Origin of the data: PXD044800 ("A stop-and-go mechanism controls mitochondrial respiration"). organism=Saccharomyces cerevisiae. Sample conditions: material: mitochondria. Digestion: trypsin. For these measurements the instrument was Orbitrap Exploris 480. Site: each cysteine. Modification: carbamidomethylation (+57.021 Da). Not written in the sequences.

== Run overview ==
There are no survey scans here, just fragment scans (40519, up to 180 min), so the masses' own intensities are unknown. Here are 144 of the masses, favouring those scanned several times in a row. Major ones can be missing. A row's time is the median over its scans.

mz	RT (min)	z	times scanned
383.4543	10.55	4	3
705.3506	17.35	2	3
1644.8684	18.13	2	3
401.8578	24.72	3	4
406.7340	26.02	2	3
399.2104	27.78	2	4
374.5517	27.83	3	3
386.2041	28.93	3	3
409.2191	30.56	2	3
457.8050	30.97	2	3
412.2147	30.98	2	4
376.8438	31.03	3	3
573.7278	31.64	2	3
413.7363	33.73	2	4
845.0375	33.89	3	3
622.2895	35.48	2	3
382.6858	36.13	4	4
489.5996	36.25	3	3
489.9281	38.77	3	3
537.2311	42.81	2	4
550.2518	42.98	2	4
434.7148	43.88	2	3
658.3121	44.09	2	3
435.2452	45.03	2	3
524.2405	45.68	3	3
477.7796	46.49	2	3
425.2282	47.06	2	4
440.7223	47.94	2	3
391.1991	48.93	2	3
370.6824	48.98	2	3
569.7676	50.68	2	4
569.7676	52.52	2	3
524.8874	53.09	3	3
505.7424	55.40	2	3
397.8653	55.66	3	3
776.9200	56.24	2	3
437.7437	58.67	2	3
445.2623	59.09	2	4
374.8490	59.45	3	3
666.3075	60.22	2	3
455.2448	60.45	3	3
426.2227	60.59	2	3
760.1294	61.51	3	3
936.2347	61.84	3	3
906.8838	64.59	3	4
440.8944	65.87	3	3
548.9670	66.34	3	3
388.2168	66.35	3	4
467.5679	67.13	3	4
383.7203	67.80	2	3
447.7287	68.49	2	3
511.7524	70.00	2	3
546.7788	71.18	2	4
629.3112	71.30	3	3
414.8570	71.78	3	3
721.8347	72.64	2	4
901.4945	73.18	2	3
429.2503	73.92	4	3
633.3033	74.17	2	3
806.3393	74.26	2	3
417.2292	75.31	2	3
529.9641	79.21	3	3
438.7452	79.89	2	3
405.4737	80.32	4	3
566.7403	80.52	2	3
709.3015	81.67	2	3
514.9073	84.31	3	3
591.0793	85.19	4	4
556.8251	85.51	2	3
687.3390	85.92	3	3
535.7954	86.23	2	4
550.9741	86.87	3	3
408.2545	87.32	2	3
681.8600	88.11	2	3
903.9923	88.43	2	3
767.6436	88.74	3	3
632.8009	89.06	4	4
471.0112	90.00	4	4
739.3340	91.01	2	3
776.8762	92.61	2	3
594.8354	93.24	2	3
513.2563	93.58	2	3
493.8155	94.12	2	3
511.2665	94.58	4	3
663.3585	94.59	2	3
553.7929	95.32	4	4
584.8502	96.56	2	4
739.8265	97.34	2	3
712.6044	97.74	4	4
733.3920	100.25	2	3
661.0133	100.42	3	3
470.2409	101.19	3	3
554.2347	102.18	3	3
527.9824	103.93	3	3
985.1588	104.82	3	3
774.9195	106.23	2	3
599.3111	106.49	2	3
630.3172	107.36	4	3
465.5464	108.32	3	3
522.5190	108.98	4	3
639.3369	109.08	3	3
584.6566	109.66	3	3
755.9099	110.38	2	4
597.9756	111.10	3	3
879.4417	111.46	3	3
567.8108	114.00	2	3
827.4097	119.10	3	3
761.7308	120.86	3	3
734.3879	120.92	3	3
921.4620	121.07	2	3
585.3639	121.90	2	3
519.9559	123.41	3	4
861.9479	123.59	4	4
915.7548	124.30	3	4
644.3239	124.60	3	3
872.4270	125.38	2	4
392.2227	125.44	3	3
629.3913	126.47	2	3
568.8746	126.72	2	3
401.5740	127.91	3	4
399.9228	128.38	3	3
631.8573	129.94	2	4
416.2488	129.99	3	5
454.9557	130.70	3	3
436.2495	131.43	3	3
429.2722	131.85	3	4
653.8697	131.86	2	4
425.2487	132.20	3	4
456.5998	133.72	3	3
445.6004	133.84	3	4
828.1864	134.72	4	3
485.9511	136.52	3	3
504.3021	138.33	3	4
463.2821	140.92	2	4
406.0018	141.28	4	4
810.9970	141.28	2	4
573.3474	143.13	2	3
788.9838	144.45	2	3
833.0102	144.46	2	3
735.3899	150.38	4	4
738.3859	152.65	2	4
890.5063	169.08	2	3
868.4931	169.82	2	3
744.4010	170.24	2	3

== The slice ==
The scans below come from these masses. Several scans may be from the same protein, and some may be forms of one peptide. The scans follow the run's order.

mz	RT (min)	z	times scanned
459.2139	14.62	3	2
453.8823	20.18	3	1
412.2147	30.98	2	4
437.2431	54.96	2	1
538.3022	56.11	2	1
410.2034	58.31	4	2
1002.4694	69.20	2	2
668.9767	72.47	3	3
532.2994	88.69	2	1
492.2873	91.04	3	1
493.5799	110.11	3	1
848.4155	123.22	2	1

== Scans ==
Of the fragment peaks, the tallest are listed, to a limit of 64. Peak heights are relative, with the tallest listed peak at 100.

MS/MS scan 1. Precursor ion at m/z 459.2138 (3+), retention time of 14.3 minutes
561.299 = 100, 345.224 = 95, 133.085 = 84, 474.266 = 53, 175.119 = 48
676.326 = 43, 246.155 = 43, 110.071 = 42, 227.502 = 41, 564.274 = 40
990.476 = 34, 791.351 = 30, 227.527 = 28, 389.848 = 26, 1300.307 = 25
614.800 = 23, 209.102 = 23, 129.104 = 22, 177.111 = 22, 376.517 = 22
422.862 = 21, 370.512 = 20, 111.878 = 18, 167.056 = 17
Marked peaks:
110.071,H immonium
175.119,y1
209.102,int(HA)
246.155,y2
345.224,y3
376.517,y10+++
474.266,y4
561.299,y5
564.274,y10++
614.800,y11++
676.326,y6
791.351,y7
990.476,y9
Best candidate: M(ox)THAKDDSEVAR (firm)
Protein: External NADH-ubiquinone oxidoreductase 1, mitochondrial (NDE1, P40215)

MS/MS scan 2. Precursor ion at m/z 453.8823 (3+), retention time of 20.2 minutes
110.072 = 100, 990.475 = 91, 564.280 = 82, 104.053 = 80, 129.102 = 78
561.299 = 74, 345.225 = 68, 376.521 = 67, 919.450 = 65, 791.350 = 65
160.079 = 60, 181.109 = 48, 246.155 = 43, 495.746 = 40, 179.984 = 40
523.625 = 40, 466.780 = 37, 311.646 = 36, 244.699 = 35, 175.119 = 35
Relative to scan 1, this peptide measures about 15.99 Da lighter. Shared peaks include that scan's y1, y2, y3, y5, y7, y10++ and y10+++.
Marked peaks:
104.053,M immonium
110.072,H immonium
175.119,y1
246.155,y2
345.225,y3
376.521,y10+++
495.746,y9++
561.299,y5
564.280,y10++
791.350,y7
919.450,y8
Best candidate: MTHAKDDSEVAR (firm)
Protein: External NADH-ubiquinone oxidoreductase 1, mitochondrial (NDE1, P40215)

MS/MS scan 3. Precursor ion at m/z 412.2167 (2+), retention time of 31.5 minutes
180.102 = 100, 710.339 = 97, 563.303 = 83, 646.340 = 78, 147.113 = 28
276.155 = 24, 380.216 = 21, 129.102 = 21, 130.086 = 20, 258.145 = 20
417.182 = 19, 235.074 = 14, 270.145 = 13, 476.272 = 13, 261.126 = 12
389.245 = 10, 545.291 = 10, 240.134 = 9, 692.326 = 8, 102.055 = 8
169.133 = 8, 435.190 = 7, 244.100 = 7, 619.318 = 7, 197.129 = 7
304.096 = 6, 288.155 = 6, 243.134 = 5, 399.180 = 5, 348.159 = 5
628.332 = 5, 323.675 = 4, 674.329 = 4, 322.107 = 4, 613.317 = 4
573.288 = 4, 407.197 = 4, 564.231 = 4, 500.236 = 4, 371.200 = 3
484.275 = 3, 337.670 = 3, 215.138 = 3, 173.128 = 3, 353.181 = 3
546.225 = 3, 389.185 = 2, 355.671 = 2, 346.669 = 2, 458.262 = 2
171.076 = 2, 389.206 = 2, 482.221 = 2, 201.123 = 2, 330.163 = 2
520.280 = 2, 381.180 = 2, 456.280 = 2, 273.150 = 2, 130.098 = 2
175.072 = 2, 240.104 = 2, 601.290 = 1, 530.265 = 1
Marked peaks:
102.055,E immonium
129.102,y1-H2O
130.086,y1-NH3
147.113,y1
173.128,int(SI-CO)
175.072,int(SS)
197.129,b2-CH4SO
201.123,int(SI)
215.138,int(IE-CO)
235.074,int(M(ox)S)
243.134,int(IE)
258.145,y2-H2O
261.126,b2
270.145,int(SSI-H2O)
273.150,y5-H2O++
276.155,y2
288.155,int(SSI)
304.096,int(M(ox)SS-H2O)
322.107,int(M(ox)SS)
323.675,y6-CH4SO++
330.163,int(SIE)
346.669,y6-H2O++
348.159,b3
355.671,y6++
380.216,parent-CH4SO++
407.197,a4
417.182,b4-H2O
435.190,b4
458.262,y4-H2O
476.272,y4
484.275,b5-CH4SO
530.265,b5-H2O
545.291,y5-H2O
563.303,y5
613.317,b6-CH4SO
646.340,y6-CH4SO
692.326,y6-H2O
710.339,y6
Best candidate: IM(ox)SSIEK (firm)
Protein: External NADH-ubiquinone oxidoreductase 1, mitochondrial (NDE1, P40215)

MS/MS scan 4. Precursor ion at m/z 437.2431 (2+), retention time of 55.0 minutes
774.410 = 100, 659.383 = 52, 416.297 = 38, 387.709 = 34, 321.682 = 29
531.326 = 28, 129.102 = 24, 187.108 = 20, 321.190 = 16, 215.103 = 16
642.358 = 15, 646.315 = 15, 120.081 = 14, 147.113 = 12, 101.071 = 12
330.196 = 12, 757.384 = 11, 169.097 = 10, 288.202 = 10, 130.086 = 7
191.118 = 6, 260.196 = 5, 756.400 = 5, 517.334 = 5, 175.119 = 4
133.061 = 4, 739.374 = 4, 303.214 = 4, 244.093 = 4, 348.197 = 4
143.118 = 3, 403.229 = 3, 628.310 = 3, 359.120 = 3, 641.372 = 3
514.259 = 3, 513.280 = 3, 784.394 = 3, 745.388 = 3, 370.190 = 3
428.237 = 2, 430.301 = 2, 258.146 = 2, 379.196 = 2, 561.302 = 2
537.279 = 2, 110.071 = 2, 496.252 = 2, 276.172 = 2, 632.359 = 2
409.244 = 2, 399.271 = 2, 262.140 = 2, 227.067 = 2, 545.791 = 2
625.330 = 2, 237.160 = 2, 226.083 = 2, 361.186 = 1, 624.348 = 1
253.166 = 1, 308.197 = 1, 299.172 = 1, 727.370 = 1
Marked peaks:
101.071,Q immonium
129.102,y1-H2O
130.086,y1-NH3
147.113,y1
187.108,a2
215.103,b2
244.093,int(DQ)
303.214,y2
321.190,y5-H2O++
321.682,y5-NH3++
330.196,y5++
359.120,int(DQD)
379.196,y6-NH3++
387.709,y6++
399.271,y3-NH3
416.297,y3
428.237,parent-H2O++
513.280,int(QDLR)
531.326,y4
641.372,y5-H2O
642.358,y5-NH3
659.383,y5
727.370,b6
756.400,y6-H2O
757.384,y6-NH3
774.410,y6
Best candidate: VDQDLRK (firm)
Protein: External NADH-ubiquinone oxidoreductase 1, mitochondrial (NDE1, P40215)

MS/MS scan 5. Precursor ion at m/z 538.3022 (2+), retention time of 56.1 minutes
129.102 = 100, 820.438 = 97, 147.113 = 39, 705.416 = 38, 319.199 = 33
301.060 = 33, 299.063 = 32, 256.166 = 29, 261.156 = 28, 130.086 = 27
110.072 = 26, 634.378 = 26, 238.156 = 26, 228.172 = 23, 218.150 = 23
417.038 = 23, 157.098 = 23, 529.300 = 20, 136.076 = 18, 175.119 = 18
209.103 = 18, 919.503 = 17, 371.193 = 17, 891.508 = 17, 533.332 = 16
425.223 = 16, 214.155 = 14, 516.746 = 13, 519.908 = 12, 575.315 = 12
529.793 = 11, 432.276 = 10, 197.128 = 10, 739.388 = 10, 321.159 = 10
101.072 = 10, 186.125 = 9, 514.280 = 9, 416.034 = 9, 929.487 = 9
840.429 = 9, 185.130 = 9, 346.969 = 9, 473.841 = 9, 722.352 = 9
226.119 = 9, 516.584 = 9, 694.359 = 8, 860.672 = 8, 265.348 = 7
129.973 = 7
Marked peaks:
129.102,a1
130.086,y1-NH3
147.113,y1
157.098,b1
218.150,y2
228.172,a2
238.156,b2-H2O
256.166,b2
319.199,y3
371.193,b3
529.300,parent-H2O++
529.793,parent-NH3++
533.332,y5
634.378,y6
705.416,y7
820.438,y8
919.503,y9
929.487,b9
Best candidate: (fo)-KVDATTITAK (good)
Protein: External NADH-ubiquinone oxidoreductase 1, mitochondrial (NDE1, P40215)

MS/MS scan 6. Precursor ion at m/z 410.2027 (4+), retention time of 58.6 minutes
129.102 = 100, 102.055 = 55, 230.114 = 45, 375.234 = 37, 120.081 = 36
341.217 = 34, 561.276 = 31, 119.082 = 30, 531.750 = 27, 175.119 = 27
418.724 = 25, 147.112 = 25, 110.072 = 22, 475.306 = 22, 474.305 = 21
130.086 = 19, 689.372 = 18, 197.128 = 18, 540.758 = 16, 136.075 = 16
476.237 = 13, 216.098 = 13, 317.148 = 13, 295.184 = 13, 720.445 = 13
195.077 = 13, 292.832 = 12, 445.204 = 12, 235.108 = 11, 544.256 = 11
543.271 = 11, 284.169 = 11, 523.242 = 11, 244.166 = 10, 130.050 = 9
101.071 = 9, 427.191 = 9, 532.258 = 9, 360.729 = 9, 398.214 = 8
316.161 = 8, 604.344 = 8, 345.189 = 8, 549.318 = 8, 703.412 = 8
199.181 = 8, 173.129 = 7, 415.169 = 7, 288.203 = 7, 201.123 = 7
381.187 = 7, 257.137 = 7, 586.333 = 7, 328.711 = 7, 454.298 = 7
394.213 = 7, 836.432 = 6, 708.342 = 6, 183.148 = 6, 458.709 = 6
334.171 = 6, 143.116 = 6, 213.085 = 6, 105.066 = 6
Marked peaks:
101.071,Q immonium
102.055,E immonium
110.072,H immonium
120.081,F immonium
129.102,y1-H2O
130.086,y1-NH3
136.075,Y immonium
147.112,y1
213.085,b2-NH3
230.114,b2
284.169,y2
317.148,b3
345.189,y5++
381.187,y3-NH3
398.214,y3
415.169,int(YNH)
418.724,y6++
427.191,b4-H2O
445.204,b4
476.237,y7++
531.750,y8-H2O++
540.758,y8++
543.271,y4-H2O
544.256,y4-NH3
561.276,y4
689.372,y5
836.432,y6
Best candidate: TQSQIEDFKYNHK (firm)
Protein: External NADH-ubiquinone oxidoreductase 1, mitochondrial (NDE1, P40215)

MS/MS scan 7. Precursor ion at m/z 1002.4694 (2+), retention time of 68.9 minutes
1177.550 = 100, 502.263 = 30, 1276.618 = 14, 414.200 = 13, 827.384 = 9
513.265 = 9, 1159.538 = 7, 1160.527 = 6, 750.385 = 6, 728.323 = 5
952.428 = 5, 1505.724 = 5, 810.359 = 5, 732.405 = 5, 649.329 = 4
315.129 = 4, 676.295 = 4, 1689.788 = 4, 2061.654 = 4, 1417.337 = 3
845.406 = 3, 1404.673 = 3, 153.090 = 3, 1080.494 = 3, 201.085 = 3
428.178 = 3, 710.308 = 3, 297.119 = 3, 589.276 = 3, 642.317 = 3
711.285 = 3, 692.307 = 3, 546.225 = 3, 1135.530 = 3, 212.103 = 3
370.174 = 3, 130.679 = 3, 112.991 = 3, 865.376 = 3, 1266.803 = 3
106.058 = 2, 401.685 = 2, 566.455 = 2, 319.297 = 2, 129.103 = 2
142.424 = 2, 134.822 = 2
Marked peaks:
129.103,y1-H2O
201.085,b2
212.103,int(NP)
297.119,b3-H2O
315.129,b3
370.174,int(ANPS)
414.200,int(PSTQ)
428.178,int(PQSD)
502.263,y5
513.265,int(PSTQV)
589.276,y11++
649.329,y6
676.295,int(PQSDTF)
710.308,b7-H2O
711.285,b7-NH3
728.323,b7
750.385,y7
810.359,b8-NH3
827.384,b8
845.406,y16++
952.428,y9
1080.494,y10
1159.538,y11-H2O
1160.527,y11-NH3
1177.550,y11
1276.618,y12
1404.673,y13
1505.724,y14
1689.788,y16
Best candidate: EANPSTQVPQSDTFPNGSK (firm)
Protein: External NADH-ubiquinone oxidoreductase 1, mitochondrial (NDE1, P40215)

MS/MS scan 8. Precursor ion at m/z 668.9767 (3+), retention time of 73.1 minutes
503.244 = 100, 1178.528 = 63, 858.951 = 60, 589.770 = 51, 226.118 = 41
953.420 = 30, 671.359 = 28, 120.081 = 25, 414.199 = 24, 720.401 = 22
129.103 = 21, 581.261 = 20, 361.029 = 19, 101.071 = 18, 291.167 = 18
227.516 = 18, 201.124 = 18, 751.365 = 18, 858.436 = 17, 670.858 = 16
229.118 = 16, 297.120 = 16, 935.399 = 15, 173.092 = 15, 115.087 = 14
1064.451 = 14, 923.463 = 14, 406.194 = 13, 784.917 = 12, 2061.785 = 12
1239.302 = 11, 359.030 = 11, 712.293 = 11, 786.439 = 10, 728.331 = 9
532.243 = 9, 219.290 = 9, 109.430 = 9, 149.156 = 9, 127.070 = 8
Compared with scan 7, this peptide measures about 0.98 Da heavier. Shared peaks include that scan's b7. Moved by the same mass, divided by the ion's charge: that scan's y5 to 503.244, y7 to 751.365, y9 to 953.420, y11 to 1178.528, y11++ to 589.770.
Marked peaks:
101.071,Q immonium
120.081,F immonium
129.103,y1-H2O
173.092,a2
226.118,int(PQ)
291.167,y3
297.120,b3-H2O
406.194,y4
414.199,int(PSTQ)
503.244,y5
532.243,y10-H2O++
581.261,y11-NH3++
589.770,y11++
728.331,b7
751.365,y7
935.399,y9-H2O
953.420,y9
1064.451,y10-NH3
1178.528,y11
Best candidate: EANPSTQVPQSDTFPN(deam)GSK (good)
Protein: External NADH-ubiquinone oxidoreductase 1, mitochondrial (NDE1, P40215)

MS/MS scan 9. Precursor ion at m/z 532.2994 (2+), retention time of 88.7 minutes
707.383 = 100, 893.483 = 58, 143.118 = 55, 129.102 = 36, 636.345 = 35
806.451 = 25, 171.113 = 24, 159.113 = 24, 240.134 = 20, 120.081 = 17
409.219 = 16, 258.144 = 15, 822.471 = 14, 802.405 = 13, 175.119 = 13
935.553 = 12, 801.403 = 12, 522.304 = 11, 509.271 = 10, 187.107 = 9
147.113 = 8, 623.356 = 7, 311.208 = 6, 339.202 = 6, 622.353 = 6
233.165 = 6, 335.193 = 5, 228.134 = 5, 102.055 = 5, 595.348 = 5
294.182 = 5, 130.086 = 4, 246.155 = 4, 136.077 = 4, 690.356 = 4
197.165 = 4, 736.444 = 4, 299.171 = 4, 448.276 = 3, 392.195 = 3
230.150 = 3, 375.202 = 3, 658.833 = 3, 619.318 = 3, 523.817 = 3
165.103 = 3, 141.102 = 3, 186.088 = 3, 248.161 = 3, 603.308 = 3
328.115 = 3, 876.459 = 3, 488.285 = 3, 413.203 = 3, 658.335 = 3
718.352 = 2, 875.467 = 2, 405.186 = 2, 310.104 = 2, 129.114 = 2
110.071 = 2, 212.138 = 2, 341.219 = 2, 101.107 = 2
Marked peaks:
129.114,R immonium
136.077,Y immonium
143.118,a2
159.113,int(SV-CO)
171.113,b2
175.119,y1
186.088,int(AN)
187.107,int(SV)
228.134,int(NI)
230.150,a3
240.134,b3-H2O
246.155,y2
258.144,b3
299.171,int(ANI)
339.202,b4-H2O
392.195,y3-NH3
409.219,y3
522.304,y4
619.318,y5-NH3
636.345,y5
690.356,y6-NH3
707.383,y6
806.451,y7
875.467,y8-H2O
876.459,y8-NH3
893.483,y8
Best candidate: GLSVANIYAR (firm)
Protein: Protoheme IX farnesyltransferase, mitochondrial (COX10, P21592)
Likely also present: KLNLFLSTK, 2+, precursor 532.33. Ions: y1 147.113, y2 248.161, y3 335.193, y4 448.276, y5 595.348, y7 822.471, y8 935.553

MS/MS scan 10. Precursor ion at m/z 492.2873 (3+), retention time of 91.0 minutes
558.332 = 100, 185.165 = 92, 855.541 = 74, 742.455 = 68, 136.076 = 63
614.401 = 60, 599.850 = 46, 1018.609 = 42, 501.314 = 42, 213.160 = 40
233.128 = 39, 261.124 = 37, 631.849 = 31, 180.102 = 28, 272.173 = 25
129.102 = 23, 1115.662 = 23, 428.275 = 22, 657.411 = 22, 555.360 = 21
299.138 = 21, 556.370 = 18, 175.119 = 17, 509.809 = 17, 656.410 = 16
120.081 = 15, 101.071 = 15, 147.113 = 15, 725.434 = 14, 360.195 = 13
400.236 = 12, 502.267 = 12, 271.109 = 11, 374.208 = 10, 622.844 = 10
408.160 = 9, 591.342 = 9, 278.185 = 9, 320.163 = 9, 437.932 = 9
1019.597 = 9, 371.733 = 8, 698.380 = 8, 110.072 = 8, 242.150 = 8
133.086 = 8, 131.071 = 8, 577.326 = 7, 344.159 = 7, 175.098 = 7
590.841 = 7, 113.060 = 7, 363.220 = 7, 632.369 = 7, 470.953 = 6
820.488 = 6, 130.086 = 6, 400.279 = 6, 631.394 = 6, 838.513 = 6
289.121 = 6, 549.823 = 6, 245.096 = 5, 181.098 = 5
Marked peaks:
101.071,Q immonium
136.076,Y immonium
175.119,y1
185.165,a2
213.160,b2
233.128,int(PY-CO)
242.150,int(LQ)
245.096,int(M(ox)P)
261.124,int(PY)
272.173,y2
360.195,b3
363.220,y6-NH3++
371.733,y6++
374.208,int(PYL)
408.160,int(M(ox)PY)
428.275,y7++
470.953,parent-CH4SO+++
501.314,y4
502.267,int(PYLQ)
509.809,y8++
549.823,y9-NH3++
558.332,y9++
599.850,y10-CH4SO++
614.401,y5
622.844,y10-H2O++
631.849,y10++
725.434,y6-NH3
742.455,y6
838.513,y7-NH3
855.541,y7
1018.609,y8
1115.662,y9
Best candidate: VIM(ox)PYLQLTKPR (firm)
Protein: Protoheme IX farnesyltransferase, mitochondrial (COX10, P21592)

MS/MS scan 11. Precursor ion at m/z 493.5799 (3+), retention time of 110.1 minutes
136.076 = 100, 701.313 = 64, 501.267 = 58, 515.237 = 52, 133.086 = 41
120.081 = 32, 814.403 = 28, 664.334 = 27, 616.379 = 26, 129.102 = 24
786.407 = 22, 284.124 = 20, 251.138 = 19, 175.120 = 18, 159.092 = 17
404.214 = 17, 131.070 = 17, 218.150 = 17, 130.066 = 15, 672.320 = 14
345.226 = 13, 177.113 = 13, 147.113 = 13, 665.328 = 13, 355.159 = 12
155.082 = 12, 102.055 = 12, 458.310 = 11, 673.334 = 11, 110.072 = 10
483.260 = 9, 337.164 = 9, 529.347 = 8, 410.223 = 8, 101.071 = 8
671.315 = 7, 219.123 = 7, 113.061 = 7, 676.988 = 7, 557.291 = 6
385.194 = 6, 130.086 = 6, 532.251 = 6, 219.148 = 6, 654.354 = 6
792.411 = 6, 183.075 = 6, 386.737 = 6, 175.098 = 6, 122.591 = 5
Marked peaks:
102.055,E immonium
129.102,y1-H2O
130.086,y1-NH3
136.076,Y immonium
147.113,y1
155.082,int(PG)
159.092,W immonium
218.150,y2
251.138,y5++
284.124,int(PGE)
355.159,int(PGEA)
404.214,y4
483.260,y5-H2O
501.267,y5
515.237,b4
664.334,y6
701.313,b5
786.407,a6
814.403,b6
Best candidate: GRWDWIYPGEAK as its M+1 isotope (firm)
Protein: Protoheme IX farnesyltransferase, mitochondrial (COX10, P21592)

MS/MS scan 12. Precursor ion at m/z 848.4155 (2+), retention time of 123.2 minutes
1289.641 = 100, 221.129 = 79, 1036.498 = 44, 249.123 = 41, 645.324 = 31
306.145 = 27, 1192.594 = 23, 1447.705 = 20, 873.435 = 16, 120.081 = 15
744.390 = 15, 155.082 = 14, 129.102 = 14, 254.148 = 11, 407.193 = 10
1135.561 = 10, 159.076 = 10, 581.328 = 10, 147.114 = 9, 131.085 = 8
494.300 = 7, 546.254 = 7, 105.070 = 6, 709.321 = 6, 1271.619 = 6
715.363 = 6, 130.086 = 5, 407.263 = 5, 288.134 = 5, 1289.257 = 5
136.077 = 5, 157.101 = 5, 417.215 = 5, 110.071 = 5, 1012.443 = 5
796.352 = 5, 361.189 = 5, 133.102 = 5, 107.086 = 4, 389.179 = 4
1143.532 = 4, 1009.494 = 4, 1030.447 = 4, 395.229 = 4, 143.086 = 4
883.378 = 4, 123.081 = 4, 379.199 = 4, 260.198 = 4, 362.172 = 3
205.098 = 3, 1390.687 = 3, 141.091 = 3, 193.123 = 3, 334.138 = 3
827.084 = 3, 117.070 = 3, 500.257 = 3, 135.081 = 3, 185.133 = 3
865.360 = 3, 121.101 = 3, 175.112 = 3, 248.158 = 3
Marked peaks:
120.081,F immonium
129.102,y1-H2O
130.086,y1-NH3
136.077,Y immonium
147.114,y1
155.082,int(PG)
159.076,int(GT)
205.098,int(FG)
221.129,a2
249.123,b2
254.148,int(PGV)
260.198,y2
288.134,b3-H2O
306.145,b3
379.199,a4
389.179,b4-H2O
407.193,b4
407.263,y3
417.215,int(PGVY)
494.300,y4
546.254,int(PGVYE)
581.328,y5
645.324,y11++
709.321,int(PGVYEY)
715.363,y13-H2O++
744.390,y6
873.435,y7
1036.498,y8
1135.561,y9
1192.594,y10
1271.619,y11-H2O
1289.641,y11
1390.687,y12
1447.705,y13
Best candidate: TFGTPGVYEYSSFLK (firm)
Protein: External NADH-ubiquinone oxidoreductase 1, mitochondrial (NDE1, P40215)

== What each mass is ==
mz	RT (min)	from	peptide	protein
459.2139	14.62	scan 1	M(ox)THAKDDSEVAR	NDE1
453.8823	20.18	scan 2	MTHAKDDSEVAR	NDE1
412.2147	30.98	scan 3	IM(ox)SSIEK	NDE1
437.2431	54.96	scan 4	VDQDLRK	NDE1
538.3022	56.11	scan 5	(fo)-KVDATTITAK	NDE1
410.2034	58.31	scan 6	TQSQIEDFKYNHK	NDE1
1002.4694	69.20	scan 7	EANPSTQVPQSDTFPNGSK	NDE1
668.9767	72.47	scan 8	EANPSTQVPQSDTFPN(deam)GSK	NDE1
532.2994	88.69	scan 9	GLSVANIYAR	COX10
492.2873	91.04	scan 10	VIM(ox)PYLQLTKPR	COX10
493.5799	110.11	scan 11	GRWDWIYPGEAK as its M+1 isotope	COX10
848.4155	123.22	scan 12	TFGTPGVYEYSSFLK	NDE1

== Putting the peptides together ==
- Scans 1, 2, 3, 4, 5, 6, 7, 8 and 12: 7 peptides of External NADH-ubiquinone oxidoreductase 1, mitochondrial (NDE1, P40215). These scans cover residues 93-111, 228-242, 254-260, 297-303, 354-363, 463-474 and 482-494 of its 560 residues.
- Scans 9, 10 and 11: 3 peptides of Protoheme IX farnesyltransferase, mitochondrial (COX10, P21592). These scans cover residues 145-156, 413-422 and 445-456 of its 462 residues.